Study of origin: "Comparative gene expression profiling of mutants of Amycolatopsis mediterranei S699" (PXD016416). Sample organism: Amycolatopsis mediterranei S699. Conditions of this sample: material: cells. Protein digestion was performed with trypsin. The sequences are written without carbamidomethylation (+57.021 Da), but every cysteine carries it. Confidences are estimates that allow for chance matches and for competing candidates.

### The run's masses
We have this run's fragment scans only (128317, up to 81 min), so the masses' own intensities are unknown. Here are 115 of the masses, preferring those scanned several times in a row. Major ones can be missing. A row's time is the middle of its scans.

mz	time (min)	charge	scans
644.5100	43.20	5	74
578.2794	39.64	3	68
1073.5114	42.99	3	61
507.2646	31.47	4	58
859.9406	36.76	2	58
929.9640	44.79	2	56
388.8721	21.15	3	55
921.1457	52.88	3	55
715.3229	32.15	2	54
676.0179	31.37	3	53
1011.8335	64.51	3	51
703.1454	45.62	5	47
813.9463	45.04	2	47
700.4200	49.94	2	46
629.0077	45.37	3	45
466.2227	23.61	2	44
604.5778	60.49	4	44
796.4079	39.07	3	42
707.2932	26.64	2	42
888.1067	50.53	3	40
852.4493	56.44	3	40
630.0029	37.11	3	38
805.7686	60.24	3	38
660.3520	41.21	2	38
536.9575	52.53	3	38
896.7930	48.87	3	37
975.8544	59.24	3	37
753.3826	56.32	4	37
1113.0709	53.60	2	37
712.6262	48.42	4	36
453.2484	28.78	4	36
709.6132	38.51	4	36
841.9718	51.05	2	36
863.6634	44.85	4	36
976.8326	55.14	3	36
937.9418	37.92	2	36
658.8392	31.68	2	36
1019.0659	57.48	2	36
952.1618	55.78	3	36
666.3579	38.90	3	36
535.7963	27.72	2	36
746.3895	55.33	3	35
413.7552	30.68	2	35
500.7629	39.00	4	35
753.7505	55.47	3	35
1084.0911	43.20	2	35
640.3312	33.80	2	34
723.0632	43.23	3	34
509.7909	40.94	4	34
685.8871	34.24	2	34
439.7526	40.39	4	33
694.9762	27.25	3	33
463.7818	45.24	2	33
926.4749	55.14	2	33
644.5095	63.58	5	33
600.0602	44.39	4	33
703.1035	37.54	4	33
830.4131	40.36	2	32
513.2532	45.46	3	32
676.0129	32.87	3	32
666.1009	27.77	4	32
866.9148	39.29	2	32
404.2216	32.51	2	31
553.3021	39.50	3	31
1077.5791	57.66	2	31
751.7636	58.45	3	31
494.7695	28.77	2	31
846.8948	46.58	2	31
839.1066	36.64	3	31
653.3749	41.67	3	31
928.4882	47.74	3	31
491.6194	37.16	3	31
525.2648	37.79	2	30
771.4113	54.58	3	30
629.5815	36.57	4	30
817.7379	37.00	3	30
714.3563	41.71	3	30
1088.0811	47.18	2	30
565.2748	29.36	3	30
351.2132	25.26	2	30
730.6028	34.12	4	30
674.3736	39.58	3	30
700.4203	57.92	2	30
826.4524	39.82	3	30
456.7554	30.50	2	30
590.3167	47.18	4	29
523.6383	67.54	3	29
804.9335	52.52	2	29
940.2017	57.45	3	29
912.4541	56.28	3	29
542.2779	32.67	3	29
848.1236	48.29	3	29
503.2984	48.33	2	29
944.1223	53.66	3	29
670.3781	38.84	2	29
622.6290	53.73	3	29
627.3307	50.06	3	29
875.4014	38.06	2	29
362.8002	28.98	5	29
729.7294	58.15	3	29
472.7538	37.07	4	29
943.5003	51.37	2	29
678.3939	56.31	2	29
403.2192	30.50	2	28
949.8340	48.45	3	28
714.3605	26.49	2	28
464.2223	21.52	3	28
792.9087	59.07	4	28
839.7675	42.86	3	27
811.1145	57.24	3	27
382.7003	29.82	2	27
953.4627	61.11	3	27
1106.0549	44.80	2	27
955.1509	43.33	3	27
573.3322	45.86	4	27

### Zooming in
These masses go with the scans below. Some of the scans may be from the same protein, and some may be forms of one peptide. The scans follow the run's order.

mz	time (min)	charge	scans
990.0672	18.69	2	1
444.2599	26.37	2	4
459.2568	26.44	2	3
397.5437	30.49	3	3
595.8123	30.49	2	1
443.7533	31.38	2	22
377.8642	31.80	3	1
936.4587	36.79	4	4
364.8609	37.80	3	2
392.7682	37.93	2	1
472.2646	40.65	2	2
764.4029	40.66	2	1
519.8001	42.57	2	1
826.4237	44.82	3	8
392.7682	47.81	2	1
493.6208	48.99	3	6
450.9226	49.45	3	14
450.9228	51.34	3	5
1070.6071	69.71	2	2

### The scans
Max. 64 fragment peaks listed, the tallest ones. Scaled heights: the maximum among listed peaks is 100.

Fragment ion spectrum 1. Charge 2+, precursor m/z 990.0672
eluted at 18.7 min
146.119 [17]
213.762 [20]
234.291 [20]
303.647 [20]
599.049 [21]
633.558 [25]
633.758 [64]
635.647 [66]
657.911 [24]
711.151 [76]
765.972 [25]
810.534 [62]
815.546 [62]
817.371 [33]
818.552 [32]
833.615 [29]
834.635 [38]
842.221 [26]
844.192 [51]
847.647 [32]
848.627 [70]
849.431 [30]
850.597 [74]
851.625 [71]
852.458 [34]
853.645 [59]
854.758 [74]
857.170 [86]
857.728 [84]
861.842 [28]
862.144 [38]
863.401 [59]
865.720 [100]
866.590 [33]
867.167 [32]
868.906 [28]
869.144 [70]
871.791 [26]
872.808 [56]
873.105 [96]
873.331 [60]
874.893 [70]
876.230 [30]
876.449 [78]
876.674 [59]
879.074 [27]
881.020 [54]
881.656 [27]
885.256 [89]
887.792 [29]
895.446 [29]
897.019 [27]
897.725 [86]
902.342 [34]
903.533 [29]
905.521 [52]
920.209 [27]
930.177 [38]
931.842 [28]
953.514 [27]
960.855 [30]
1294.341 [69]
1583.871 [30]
Annotation: no ion series assigned
Candidate peptides: unknown

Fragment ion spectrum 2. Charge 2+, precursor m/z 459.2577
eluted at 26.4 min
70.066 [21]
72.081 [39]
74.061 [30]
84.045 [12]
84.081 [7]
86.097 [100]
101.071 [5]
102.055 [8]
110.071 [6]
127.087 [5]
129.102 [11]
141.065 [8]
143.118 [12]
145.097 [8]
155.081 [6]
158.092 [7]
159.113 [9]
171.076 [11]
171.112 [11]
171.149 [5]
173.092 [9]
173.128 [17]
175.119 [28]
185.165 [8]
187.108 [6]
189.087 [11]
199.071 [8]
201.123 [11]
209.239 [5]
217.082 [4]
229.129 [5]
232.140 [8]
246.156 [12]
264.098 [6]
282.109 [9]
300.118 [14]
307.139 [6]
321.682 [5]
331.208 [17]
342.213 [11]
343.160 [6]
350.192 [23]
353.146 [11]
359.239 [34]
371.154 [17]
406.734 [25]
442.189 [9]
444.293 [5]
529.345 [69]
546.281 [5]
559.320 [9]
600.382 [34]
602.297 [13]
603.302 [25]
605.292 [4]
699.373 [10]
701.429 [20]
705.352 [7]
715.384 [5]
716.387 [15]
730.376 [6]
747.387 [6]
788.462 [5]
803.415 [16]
Annotation: y1 (175.119), y2 (246.156), y3 (359.239), y5 (529.345), y6 (600.382), y7 (701.429), y8 (788.462), b2 (217.082), y1-NH3 (158.092), y2-NH3 (229.129), y3-NH3 (342.213), b2-H2O (199.071), b3-H2O (300.118), b4-H2O (371.154), b5-H2O (442.189), a1 (102.055), a2 (189.087), int. AV-CO (143.118), int. TA-CO (145.097), int. TA-H2O (155.081), int. AV (171.112), int. TA (173.092), immonium V (72.081), immonium T (74.061), immonium E-H2O (84.045), immonium L/I (86.097)
Candidate peptides:
* ESTAAVIAR [high]
Protein: GntR family transcriptional regulator (RAM_40465, A0A9R0UD70)

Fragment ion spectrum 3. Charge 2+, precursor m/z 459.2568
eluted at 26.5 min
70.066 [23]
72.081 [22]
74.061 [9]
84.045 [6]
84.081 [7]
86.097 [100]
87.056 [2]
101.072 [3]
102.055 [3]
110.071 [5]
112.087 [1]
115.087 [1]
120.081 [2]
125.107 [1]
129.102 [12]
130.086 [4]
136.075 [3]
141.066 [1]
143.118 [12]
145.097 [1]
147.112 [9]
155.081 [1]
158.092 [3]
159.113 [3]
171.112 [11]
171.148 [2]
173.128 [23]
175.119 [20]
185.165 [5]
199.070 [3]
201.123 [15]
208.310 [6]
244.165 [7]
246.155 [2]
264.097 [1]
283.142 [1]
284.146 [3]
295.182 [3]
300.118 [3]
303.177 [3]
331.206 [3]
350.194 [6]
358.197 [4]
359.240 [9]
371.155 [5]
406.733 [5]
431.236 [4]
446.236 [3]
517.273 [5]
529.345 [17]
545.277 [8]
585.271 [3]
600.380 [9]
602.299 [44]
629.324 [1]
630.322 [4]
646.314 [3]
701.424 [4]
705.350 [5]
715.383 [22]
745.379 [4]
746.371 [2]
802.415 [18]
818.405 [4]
The same precursor as scan 2 and at about the same time. Shared peaks include scan 2's y1, y2, y3, y5, y6 and y7.
Annotation: y1 (175.119), y2 (246.155), y3 (359.240), y5 (529.345), y6 (600.380), y7 (701.424), y1-NH3 (158.092), b2-H2O (199.070), b3-H2O (300.118), b4-H2O (371.155), a1 (102.055), immonium V (72.081), immonium T (74.061), immonium E-H2O (84.045), immonium L/I (86.097), immonium R-NH3 (112.087)
Candidate peptides:
* ESTAAVIAR [high]
Protein: GntR family transcriptional regulator (RAM_40465, A0A9R0UD70)
Further peaks fit a co-eluting peptide: LSLGNQQR, charge 2, m/z 458.25; its peaks: b2 (201.123), y2 (303.177), y3 (431.236), y4 (545.277), y5 (602.299), y6 (715.383), y7 (802.415)

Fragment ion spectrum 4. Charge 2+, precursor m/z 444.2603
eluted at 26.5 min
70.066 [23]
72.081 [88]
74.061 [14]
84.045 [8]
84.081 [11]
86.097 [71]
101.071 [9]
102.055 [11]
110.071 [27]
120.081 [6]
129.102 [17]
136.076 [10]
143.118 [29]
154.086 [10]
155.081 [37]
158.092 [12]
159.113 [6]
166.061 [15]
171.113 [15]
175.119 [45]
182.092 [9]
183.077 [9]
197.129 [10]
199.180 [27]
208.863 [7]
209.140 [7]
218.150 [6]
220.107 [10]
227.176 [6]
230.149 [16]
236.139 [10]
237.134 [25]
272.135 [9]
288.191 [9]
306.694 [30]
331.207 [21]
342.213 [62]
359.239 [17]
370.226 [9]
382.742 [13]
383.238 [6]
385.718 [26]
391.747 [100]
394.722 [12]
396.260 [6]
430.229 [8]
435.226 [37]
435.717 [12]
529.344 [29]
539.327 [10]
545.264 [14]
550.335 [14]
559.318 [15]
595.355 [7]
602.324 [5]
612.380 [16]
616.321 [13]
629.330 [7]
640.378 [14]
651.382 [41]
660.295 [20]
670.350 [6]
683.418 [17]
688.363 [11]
Annotation: y1 (175.119), y5 (651.382), y6++ (394.722), b2 (237.134), b5 (550.335), y1-NH3 (158.092), y6-H2O++ (385.718), a2 (209.140), immonium V (72.081), immonium T (74.061), immonium L/I (86.097), immonium H (110.071), immonium Y (136.076)
Candidate peptides:
* VHTVIYR [high]
Protein: Membrane protein (RAM_04960, A0A9R0NRV7)

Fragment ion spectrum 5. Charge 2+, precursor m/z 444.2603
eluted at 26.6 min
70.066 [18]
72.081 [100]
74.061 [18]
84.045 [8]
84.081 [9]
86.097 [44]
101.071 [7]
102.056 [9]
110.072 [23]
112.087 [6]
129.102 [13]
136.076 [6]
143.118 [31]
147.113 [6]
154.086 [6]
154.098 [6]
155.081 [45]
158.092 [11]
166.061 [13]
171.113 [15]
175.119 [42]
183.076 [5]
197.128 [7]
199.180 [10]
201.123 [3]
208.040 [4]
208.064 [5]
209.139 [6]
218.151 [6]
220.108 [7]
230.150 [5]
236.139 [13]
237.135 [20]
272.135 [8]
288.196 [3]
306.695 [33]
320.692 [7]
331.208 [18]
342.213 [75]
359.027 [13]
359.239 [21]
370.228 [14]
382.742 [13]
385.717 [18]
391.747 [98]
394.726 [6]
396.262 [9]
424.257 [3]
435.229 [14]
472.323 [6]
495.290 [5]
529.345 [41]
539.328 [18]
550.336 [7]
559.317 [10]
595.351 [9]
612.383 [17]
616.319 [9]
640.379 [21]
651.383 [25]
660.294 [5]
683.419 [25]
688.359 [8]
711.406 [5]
Same precursor as scan 4 and at about the same time. Shared peaks include that scan's b2, b5, y1, y5 and y6++.
Annotation: y1 (175.119), y5 (651.383), y6++ (394.726), b2 (237.135), b5 (550.336), y1-NH3 (158.092), y6-H2O++ (385.717), a2 (209.139), immonium V (72.081), immonium T (74.061), immonium L/I (86.097), immonium H (110.072), immonium R-NH3 (112.087), immonium Y (136.076)
Candidate peptides:
* VHTVIYR [fairly high]
Protein: Membrane protein (RAM_04960, A0A9R0NRV7)

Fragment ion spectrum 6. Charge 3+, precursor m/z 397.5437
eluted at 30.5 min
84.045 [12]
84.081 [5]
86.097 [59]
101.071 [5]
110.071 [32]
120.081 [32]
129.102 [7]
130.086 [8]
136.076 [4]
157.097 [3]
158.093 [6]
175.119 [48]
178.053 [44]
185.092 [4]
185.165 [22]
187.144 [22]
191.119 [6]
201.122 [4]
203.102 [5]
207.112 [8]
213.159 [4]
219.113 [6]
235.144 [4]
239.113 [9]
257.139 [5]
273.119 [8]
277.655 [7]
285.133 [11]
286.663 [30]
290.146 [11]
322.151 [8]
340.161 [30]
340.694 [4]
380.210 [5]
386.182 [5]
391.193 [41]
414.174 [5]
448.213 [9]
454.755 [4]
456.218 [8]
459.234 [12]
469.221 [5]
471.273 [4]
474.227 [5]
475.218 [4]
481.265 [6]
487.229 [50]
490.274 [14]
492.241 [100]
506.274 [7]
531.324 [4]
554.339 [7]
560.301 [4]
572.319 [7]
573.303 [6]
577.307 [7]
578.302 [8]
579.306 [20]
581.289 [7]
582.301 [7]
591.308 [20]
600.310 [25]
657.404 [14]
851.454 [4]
Annotation: y1 (175.119), y2 (290.146), y3 (391.193), y4 (492.241), y5 (591.308), y7 (851.454), b2 (203.102), b3 (340.161), b4 (487.229), b5 (600.310), y1-NH3 (158.093), y2-NH3 (273.119), y4-H2O (474.227), y4-NH3 (475.218), y5-H2O (573.303), b2-H2O (185.092), b3-H2O (322.151), b4-H2O (469.221), b5-H2O (582.301), a4 (459.234), a5 (572.319), int. IV-CO (185.165), int. VT (201.122), int. IV (213.159), int. TH (239.113), int. HF-CO (257.139), int. HF (285.133), int. THF (386.182), immonium L/I (86.097), immonium H (110.071), immonium F (120.081)
Candidate peptides:
* TTHFIVTTDR [high]
Protein: Membrane protein (RAM_04960, A0A9R0NRV7)

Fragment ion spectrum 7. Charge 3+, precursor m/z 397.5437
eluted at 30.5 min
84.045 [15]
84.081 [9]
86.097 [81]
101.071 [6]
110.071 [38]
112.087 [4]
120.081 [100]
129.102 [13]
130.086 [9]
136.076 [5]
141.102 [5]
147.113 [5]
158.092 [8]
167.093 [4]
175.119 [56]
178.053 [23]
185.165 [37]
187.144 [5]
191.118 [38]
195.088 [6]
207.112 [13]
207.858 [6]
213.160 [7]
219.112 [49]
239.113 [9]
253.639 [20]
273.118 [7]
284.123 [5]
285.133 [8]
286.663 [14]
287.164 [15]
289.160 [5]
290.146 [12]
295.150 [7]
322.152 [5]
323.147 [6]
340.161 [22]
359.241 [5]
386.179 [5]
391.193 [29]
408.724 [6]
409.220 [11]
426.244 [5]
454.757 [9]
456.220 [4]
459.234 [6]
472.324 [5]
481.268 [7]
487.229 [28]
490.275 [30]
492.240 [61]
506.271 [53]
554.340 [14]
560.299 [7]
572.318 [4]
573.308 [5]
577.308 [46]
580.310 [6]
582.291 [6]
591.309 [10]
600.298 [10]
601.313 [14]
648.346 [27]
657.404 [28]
Same precursor as scan 6 and at about the same time. Shared peaks include that scan's b3, b4, y1, y2, y3, y4 and y5.
Annotation: y1 (175.119), y2 (290.146), y3 (391.193), y4 (492.240), y5 (591.309), b3 (340.161), b4 (487.229), y1-NH3 (158.092), y2-NH3 (273.118), b3-H2O (322.152), a4 (459.234), int. IV-CO (185.165), int. IV (213.160), int. TH (239.113), int. HF (285.133), int. THF (386.179), immonium L/I (86.097), immonium H (110.071), immonium R-NH3 (112.087), immonium F (120.081)
Candidate peptides:
* TTHFIVTTDR [high]
Protein: Membrane protein (RAM_04960, A0A9R0NRV7)

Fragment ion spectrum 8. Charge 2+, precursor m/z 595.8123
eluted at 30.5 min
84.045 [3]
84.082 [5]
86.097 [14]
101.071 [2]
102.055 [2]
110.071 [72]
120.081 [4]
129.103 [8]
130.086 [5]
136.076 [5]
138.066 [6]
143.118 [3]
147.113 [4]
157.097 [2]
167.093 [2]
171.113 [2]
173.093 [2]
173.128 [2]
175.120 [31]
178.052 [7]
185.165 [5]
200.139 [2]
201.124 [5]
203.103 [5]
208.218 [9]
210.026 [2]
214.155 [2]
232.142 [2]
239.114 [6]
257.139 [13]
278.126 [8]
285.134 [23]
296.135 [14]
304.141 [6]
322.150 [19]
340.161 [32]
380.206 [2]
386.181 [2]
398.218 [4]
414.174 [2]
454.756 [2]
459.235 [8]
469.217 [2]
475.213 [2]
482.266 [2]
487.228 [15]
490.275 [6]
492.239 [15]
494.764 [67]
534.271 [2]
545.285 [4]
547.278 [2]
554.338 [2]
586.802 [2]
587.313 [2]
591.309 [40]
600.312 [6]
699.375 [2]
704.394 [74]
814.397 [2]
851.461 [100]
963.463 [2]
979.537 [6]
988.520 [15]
The same neutral mass as scan 6, in a different charge state and at about the same time. Shared peaks include scan 6's b2, b3, b4, b5, y1, y4, y5 and y7.
Annotation: y1 (175.120), y4 (492.239), y5 (591.309), y6 (704.394), y7 (851.461), y8 (988.520), y8++ (494.764), y9++ (545.285), b2 (203.103), b3 (340.161), b4 (487.228), b5 (600.312), b6 (699.375), y4-NH3 (475.213), b3-H2O (322.150), b4-H2O (469.217), a4 (459.235), parent-H2O++ (586.802), int. VT-CO (173.128), int. VT (201.124), int. TH (239.114), int. HF-CO (257.139), int. HF (285.134), int. THF (386.181), int. HFI (398.218), immonium L/I (86.097), immonium H (110.071), immonium F (120.081)
Candidate peptides:
* TTHFIVTTDR [high]
Protein: Membrane protein (RAM_04960, A0A9R0NRV7)

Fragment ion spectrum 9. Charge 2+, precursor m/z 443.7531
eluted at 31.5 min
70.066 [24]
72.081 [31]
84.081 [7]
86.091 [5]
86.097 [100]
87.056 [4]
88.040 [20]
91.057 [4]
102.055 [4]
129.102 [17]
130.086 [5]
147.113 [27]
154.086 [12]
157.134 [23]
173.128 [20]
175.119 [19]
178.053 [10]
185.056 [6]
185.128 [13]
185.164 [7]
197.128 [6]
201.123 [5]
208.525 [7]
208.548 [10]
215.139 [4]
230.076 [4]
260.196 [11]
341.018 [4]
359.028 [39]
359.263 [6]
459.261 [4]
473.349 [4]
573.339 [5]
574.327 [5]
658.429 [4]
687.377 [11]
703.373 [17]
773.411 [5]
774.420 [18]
Annotation: y1 (147.113), y2 (260.196), y5 (574.327), y8 (773.411), b2 (185.128), y1-H2O (129.102), y1-NH3 (130.086), a2 (157.134), immonium K-NH3 (84.081), immonium L/I (86.097), immonium N (87.056), immonium E (102.055)
Candidate peptides:
* LAAGEANIK [fairly high]
Protein: MarR family transcriptional regulator (RAM_16405, A0A9R0U8G3)

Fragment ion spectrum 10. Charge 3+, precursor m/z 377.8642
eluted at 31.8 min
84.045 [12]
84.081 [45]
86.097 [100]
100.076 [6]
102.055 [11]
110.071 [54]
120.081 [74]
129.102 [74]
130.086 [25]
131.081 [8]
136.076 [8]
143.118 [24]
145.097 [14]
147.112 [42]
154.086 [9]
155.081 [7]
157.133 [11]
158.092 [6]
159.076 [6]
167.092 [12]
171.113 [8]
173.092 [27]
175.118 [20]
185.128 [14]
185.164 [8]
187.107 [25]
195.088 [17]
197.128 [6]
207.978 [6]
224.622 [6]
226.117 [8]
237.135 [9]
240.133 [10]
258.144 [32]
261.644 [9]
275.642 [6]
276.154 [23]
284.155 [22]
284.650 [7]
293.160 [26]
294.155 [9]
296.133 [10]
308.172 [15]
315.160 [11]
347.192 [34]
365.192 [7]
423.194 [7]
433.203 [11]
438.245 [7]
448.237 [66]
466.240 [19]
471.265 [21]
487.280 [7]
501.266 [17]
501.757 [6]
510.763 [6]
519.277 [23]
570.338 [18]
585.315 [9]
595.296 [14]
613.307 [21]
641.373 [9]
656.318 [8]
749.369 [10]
Annotation: y1 (147.112), y2 (276.154), y3 (347.192), y4 (448.237), y4++ (224.622), y5 (519.277), b2 (171.113), b3 (308.172), b4 (365.192), b5 (466.240), b6 (613.307), y1-H2O (129.102), y1-NH3 (130.086), y2-H2O (258.144), y5-H2O (501.266), b6-H2O (595.296), a2 (143.118), a5 (438.245), a6 (585.315), int. GT-CO (131.081), int. AT-CO (145.097), int. AT-H2O (155.081), int. GT (159.076), int. HG-CO (167.092), int. AT (173.092), int. HG (195.088), int. VH (237.135), int. VHG (294.155), int. HGT (296.133), immonium E-H2O (84.045), immonium K-NH3 (84.081), immonium E (102.055), immonium H (110.071), immonium F (120.081)
Candidate peptides:
* AVHGTFATAEK [high]
Protein: Alpha-1,4-glucan:maltose-1-phosphate maltosyltransferase (glgE, A0A9R0U800)

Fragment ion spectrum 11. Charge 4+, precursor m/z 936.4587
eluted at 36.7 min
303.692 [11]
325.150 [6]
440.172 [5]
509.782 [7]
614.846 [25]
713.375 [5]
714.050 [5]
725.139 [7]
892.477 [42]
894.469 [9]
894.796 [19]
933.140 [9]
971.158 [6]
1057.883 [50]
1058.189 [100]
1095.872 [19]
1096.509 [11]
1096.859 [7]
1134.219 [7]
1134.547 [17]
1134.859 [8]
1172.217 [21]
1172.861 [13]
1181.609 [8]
Annotation: y10++ (509.782), y12++ (614.846), y17++ (892.477), y23++ (1181.609), y25+++ (894.469), y27+++ (971.158), y30+++ (1095.872), y31+++ (1134.219), y32+++ (1172.217), b3-H2O (325.150), b4-H2O (440.172), y25+++ iso1 (894.796), y31+++ iso1 (1134.547)
Candidate peptides:
* EVNDNPYDDYRPGAPQQPQQTTPLPPQGGGRPPR [fairly high]
Protein: Membrane protein (RAM_04960, A0A9R0NRV7)

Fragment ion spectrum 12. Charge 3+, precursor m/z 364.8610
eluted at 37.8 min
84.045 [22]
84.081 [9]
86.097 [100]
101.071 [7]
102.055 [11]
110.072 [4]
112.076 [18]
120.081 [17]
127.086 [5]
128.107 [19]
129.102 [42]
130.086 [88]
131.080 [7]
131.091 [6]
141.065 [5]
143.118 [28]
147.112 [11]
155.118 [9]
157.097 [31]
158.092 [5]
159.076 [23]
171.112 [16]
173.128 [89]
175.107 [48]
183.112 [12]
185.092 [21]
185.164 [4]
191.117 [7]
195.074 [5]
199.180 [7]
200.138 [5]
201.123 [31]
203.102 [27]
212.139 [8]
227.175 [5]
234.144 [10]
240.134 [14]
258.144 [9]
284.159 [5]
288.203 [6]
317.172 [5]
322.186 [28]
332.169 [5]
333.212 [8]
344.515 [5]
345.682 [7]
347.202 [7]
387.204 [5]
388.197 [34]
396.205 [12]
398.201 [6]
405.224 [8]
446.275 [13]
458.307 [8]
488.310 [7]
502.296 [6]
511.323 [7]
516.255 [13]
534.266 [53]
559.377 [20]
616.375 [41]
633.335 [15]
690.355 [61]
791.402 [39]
Annotation: no ion series assigned
Candidate peptides: none found

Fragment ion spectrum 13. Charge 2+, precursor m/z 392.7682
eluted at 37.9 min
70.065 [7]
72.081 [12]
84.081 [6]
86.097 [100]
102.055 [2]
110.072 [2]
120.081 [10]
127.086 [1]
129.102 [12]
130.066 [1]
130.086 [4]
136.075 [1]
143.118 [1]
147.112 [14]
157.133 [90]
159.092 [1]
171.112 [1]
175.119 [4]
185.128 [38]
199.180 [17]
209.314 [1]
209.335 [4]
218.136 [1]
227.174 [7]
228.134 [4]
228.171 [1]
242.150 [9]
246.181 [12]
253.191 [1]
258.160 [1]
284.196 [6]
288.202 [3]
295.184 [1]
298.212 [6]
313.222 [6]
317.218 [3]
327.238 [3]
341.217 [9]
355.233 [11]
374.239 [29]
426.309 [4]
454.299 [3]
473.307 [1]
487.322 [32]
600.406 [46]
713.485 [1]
Annotation: y1 (147.112), y2 (246.181), y3 (317.218), y4 (374.239), y5 (487.322), y6 (600.406), y7 (713.485), b2 (185.128), b3 (298.212), y1-H2O (129.102), y1-NH3 (130.086), y2-H2O (228.171), a2 (157.133), int. IG-CO (143.118), int. IG (171.112), int. LL-CO (199.180), int. LL (227.174), int. GAV (228.134), int. IGA (242.150), int. LIG (284.196), int. IGAV (341.217), int. LIGA (355.233), immonium V (72.081), immonium K-NH3 (84.081), immonium L/I (86.097)
Candidate peptides:
* ALLIGAVK [high]
Protein: Alpha-1,4-glucan:maltose-1-phosphate maltosyltransferase (glgE, A0A9R0U800)

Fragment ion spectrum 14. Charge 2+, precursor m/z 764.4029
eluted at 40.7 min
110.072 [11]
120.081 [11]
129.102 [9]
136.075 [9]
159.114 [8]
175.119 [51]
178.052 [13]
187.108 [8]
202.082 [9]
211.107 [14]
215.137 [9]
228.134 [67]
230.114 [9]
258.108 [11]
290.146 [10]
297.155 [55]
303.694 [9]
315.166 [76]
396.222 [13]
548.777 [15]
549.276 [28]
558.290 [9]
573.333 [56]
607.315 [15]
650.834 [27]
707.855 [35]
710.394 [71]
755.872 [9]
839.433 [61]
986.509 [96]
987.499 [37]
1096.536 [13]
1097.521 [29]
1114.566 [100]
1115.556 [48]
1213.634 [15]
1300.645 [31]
Annotation: y1 (175.119), y2 (290.146), y5 (573.333), y6 (710.394), y7 (839.433), y8 (986.509), y9 (1114.566), y10 (1213.634), y10++ (607.315), y11 (1300.645), y11++ (650.834), y12++ (707.855), b2 (228.134), b3 (315.166), y9-H2O (1096.536), y9-NH3 (1097.521), y9-H2O++ (548.777), y9-NH3++ (549.276), b2-NH3 (211.107), b3-H2O (297.155), b4-H2O (396.222), int. SV-CO (159.114), int. SV (187.108), int. NS (202.082), immonium H (110.072), immonium F (120.081)
Candidate peptides:
* INSVQFEHGLLDR [high]
Protein: Membrane protein (RAM_04960, A0A9R0NRV7)

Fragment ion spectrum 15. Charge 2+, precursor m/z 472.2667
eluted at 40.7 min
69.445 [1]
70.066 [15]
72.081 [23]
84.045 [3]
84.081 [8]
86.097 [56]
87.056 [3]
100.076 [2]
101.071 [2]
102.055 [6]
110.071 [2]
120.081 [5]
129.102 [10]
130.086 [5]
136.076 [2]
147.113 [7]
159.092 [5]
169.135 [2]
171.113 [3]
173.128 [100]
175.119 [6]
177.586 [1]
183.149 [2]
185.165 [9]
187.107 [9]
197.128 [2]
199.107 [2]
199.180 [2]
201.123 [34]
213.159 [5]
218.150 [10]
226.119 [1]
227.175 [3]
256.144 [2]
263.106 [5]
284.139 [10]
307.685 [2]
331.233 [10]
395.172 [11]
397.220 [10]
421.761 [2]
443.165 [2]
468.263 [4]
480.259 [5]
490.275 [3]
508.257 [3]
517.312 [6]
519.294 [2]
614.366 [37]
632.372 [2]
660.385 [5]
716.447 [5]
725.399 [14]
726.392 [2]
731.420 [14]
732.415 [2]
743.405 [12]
Annotation: y1 (147.113), y2 (218.150), y3 (331.233), y4 (517.312), y5 (614.366), y5++ (307.685), y6 (743.405), b2 (201.123), y1-H2O (129.102), y1-NH3 (130.086), y6-H2O (725.399), a2 (173.128), int. PW-CO (256.144), int. PW (284.139), int. PWL (397.220), int. PWLA (468.263), immonium P (70.066), immonium E-H2O (84.045), immonium K-NH3 (84.081), immonium L/I (86.097), immonium E (102.055), immonium W (159.092)
Candidate peptides:
* SLEPWLAK [high]
Protein: Alpha-1,4-glucan:maltose-1-phosphate maltosyltransferase (glgE, A0A9R0U800)

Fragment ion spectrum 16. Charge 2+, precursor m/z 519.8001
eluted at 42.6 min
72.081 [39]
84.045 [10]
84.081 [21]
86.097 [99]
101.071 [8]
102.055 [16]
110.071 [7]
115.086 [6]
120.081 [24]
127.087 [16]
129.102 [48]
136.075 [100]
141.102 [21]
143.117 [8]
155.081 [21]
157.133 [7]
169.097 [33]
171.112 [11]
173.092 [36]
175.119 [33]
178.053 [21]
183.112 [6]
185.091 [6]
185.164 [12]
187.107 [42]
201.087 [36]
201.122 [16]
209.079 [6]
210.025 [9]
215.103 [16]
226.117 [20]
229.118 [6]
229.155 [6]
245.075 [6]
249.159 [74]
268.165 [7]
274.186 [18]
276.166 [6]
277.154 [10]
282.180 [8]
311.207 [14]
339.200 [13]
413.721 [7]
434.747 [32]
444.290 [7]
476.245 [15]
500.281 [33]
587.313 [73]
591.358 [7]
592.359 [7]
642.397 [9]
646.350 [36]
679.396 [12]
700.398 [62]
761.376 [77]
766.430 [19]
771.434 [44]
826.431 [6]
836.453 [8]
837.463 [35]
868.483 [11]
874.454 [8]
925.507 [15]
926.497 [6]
Annotation: y1 (175.119), y2 (274.186), y4 (500.281), y5 (587.313), y6 (700.398), y7 (771.434), y8 (868.483), y8++ (434.747), y9 (925.507), b2 (171.112), b3 (268.165), b4 (339.200), a2 (143.117), a4 (311.207), int. GPA (226.117), int. PAL (282.180), immonium V (72.081), immonium E-H2O (84.045), immonium L/I (86.097), immonium E (102.055)
Candidate peptides:
* IGPALSPEVR [high]
Protein: Alpha-1,4-glucan:maltose-1-phosphate maltosyltransferase (glgE, A0A9R0U800)

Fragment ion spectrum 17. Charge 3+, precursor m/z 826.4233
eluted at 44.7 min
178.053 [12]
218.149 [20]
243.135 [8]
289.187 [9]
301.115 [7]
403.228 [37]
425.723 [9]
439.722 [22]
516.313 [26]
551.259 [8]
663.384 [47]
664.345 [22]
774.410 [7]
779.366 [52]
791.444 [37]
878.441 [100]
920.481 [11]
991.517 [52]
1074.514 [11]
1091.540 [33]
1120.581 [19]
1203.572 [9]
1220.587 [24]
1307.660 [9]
Annotation: no ion series assigned
Candidate peptides: none found

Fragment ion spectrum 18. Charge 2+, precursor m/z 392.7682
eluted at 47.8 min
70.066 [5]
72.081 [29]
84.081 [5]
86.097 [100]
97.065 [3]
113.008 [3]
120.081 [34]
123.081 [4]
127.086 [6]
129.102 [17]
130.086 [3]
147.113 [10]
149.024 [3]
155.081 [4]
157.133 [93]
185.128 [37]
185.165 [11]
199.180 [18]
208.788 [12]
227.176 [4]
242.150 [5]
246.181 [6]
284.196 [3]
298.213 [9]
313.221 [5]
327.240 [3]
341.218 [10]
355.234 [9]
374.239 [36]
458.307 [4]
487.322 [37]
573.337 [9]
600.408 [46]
The same precursor as scan 13, but 10 min later. The peaks in common include scan 13's b2, b3, y1, y2, y4, y5 and y6.
Annotation: y1 (147.113), y2 (246.181), y4 (374.239), y5 (487.322), y6 (600.408), b2 (185.128), b3 (298.213), y1-H2O (129.102), y1-NH3 (130.086), a2 (157.133), int. LL-CO (199.180), int. LL (227.176), int. IGA (242.150), int. LIG (284.196), int. IGAV (341.218), int. LIGA (355.234), immonium V (72.081), immonium K-NH3 (84.081), immonium L/I (86.097)
Candidate peptides:
* ALLIGAVK [high]
Protein: Alpha-1,4-glucan:maltose-1-phosphate maltosyltransferase (glgE, A0A9R0U800)

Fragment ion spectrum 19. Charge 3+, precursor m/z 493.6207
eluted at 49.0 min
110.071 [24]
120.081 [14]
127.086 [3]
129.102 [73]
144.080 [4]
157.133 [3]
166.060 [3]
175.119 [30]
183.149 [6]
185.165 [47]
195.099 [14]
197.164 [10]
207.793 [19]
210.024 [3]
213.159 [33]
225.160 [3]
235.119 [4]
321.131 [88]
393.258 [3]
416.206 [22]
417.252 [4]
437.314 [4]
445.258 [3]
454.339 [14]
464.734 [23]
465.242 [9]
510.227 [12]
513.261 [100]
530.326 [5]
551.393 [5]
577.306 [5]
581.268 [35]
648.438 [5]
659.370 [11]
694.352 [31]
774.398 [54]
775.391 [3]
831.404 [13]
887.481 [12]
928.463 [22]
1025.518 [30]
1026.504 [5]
Annotation: y1 (175.119), y4 (510.227), y5 (581.268), y6 (694.352), y7 (831.404), y7++ (416.206), y8 (928.463), y8++ (464.734), y9 (1025.518), y9++ (513.261), b4 (454.339), b5 (551.393), b6 (648.438), b7++ (393.258), b2-NH3 (225.160), b4-NH3 (437.314), int. LV-CO (185.165), int. LV (213.159), int. PH (235.119), int. IPPH (445.258), immonium H (110.071)
Candidate peptides:
* KLVIPPHLAYGDR [high]
Protein: Peptidyl-prolyl cis-trans isomerase (RAM_00300, A0A9R0NQ42)

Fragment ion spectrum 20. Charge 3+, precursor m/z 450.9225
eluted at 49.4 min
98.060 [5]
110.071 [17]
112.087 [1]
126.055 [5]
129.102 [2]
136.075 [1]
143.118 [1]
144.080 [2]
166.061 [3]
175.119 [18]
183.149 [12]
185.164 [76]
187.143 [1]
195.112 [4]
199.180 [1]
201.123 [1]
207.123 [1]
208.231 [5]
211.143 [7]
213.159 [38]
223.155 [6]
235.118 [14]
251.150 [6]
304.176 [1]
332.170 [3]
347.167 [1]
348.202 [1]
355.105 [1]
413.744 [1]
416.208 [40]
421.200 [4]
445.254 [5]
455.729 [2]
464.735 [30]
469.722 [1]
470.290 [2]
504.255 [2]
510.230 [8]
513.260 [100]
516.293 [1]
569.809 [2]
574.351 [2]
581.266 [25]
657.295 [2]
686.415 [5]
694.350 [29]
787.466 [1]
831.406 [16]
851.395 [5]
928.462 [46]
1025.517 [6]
Compared with scan 19, the neutral mass is about 128.09 Da lighter. Shared peaks include that scan's y5, y6, y7, y7++, y8, y8++, y9 and y9++.
Annotation: y1 (175.119), y3 (347.167), y4 (510.230), y5 (581.266), y6 (694.350), y7 (831.406), y7++ (416.208), y8 (928.462), y8++ (464.735), y9 (1025.517), y9++ (513.260), b2 (213.159), y8-H2O++ (455.729), y9-H2O++ (504.255), a2 (185.164), int. IP-CO (183.149), int. PP (195.112), int. PH-CO (207.123), int. IP (211.143), int. HL-CO (223.155), int. PH (235.118), int. HL (251.150), int. PPH (332.170), int. PHL (348.202), int. IPPH (445.254), int. PPHLA (516.293), immonium H (110.071), immonium R-NH3 (112.087), immonium Y (136.075)
Candidate peptides:
* LVIPPHLAYGDR [high]
Protein: Peptidyl-prolyl cis-trans isomerase (RAM_00300, A0A9R0NQ42)

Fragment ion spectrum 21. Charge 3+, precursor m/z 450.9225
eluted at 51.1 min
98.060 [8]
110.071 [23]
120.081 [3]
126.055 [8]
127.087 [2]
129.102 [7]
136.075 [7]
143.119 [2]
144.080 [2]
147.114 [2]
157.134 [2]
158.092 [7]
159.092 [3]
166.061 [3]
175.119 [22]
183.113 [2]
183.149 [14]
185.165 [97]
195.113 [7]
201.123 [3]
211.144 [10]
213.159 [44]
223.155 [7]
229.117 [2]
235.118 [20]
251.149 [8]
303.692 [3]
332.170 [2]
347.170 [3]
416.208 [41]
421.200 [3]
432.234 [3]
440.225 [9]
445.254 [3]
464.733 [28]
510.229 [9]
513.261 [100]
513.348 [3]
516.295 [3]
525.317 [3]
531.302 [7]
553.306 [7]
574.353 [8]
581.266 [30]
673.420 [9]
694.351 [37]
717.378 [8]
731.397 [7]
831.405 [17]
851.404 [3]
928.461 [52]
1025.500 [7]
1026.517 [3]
The same precursor as scan 20, but 2 min later. Shared peaks include that scan's y4, y5, y6, y7, y7++, y8, y8++ and y9++.
Annotation: y1 (175.119), y3 (347.170), y4 (510.229), y5 (581.266), y6 (694.351), y7 (831.405), y7++ (416.208), y8 (928.461), y8++ (464.733), y9++ (513.261), b2 (213.159), y1-NH3 (158.092), a2 (185.165), int. IP-CO (183.149), int. PP (195.113), int. IP (211.144), int. HL-CO (223.155), int. PH (235.118), int. HL (251.149), int. PPH (332.170), int. IPPH (445.254), int. PPHLA (516.295), immonium H (110.071), immonium Y (136.075)
Candidate peptides:
* LVIPPHLAYGDR [high]
Protein: Peptidyl-prolyl cis-trans isomerase (RAM_00300, A0A9R0NQ42)

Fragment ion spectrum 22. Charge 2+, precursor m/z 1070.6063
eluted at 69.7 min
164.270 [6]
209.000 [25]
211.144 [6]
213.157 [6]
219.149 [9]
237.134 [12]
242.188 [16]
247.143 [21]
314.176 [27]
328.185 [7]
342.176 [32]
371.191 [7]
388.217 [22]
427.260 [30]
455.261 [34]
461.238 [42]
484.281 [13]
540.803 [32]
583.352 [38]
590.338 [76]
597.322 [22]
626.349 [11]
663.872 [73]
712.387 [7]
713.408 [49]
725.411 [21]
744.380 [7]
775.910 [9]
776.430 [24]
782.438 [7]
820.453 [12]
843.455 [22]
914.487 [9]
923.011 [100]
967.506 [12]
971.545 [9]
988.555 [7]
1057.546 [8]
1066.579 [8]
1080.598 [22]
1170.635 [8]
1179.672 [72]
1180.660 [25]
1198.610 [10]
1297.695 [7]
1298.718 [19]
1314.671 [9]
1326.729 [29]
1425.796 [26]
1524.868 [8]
Annotation: y4 (388.217), b5 (342.176), b6 (455.261), b7 (583.352), b11 (967.506), b12 (1080.598), b12++ (540.803), b13 (1179.672), b13++ (590.338), b14 (1326.729), b14++ (663.872), b15 (1425.796), b15++ (713.408), b16 (1524.868), b17++ (820.453), y4-NH3 (371.191), y5-NH3 (484.281), int. VI (213.157), int. VF-CO (219.149), int. VF (247.143), int. VDL (328.185), int. FVVD (461.238), int. PGETLV (597.322)
Candidate peptides:
* GAGGVIKPGETLVFVVDLVGVN [high]
Protein: Peptidyl-prolyl cis-trans isomerase (RAM_00300, A0A9R0NQ42)

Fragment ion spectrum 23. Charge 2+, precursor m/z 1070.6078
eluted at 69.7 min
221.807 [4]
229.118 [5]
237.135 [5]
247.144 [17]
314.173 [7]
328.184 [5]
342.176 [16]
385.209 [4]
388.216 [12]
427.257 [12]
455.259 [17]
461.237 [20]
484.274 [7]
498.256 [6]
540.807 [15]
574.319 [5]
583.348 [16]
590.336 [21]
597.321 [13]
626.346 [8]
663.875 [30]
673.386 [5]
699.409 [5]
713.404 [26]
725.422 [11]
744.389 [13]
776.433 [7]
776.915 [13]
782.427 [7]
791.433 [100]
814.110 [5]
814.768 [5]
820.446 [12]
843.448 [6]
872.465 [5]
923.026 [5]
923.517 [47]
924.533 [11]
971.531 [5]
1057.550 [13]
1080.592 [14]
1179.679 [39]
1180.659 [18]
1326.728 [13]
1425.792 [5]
Same precursor as scan 22 and at about the same time. Shared peaks include that scan's b13, b13++, b14, b14++, b15, b15++, b17++ and y4.
Annotation: y4 (388.216), b5 (342.176), b6 (455.259), b7 (583.348), b12 (1080.592), b12++ (540.807), b13 (1179.679), b13++ (590.336), b14 (1326.728), b14++ (663.875), b15 (1425.792), b15++ (713.404), b17++ (820.446), y5-NH3 (484.274), int. VDL (328.184), int. FVVD (461.237), int. PGETL (498.256), int. PGETLV (597.321)
Candidate peptides:
* GAGGVIKPGETLVFVVDLVGVN [fairly high]
Protein: Peptidyl-prolyl cis-trans isomerase (RAM_00300, A0A9R0NQ42)

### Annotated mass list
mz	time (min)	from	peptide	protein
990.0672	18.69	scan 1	not assigned	-
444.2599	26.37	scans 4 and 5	VHTVIYR	Membrane protein (A0A9R0NRV7)
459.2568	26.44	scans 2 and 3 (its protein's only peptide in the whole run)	ESTAAVIAR	GntR family transcriptional regulator (A0A9R0UD70) (rests on one peptide)
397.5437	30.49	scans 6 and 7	TTHFIVTTDR	Membrane protein (A0A9R0NRV7)
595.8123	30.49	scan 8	TTHFIVTTDR	Membrane protein (A0A9R0NRV7)
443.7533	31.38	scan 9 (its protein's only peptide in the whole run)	LAAGEANIK	MarR family transcriptional regulator (A0A9R0U8G3) (rests on one peptide)
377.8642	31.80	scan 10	AVHGTFATAEK	glgE
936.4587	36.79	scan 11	EVNDNPYDDYRPGAPQQPQQTTPLPPQGGGRPPR	Membrane protein (A0A9R0NRV7)
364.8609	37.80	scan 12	not assigned	-
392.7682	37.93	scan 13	ALLIGAVK	glgE
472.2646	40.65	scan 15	SLEPWLAK	glgE
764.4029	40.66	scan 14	INSVQFEHGLLDR	Membrane protein (A0A9R0NRV7)
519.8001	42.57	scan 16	IGPALSPEVR	glgE
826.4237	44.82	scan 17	not assigned	-
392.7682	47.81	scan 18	ALLIGAVK	glgE
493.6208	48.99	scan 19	KLVIPPHLAYGDR	Peptidyl-prolyl cis-trans isomerase (A0A9R0NQ42)
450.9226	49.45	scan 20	LVIPPHLAYGDR	Peptidyl-prolyl cis-trans isomerase (A0A9R0NQ42)
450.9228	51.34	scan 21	LVIPPHLAYGDR	Peptidyl-prolyl cis-trans isomerase (A0A9R0NQ42)
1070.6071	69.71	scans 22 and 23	GAGGVIKPGETLVFVVDLVGVN	Peptidyl-prolyl cis-trans isomerase (A0A9R0NQ42)

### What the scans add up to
- Scans 4, 5, 6, 7, 8, 11 and 14: 4 peptides of Membrane protein (RAM_04960, A0A9R0NRV7). These scans cover residues 82-91, 111-123 and 151-191 of its 196 residues.
- Scans 10, 13, 15, 16 and 18: 4 peptides of Alpha-1,4-glucan:maltose-1-phosphate maltosyltransferase (glgE, A0A9R0U800). These scans cover residues 141-148, 161-170, 219-229 and 542-549 of its 660 residues.
- Scans 19, 20, 21, 22 and 23: 3 peptides of Peptidyl-prolyl cis-trans isomerase (RAM_00300, A0A9R0NQ42). These scans cover residues 90-124 of its 124 residues.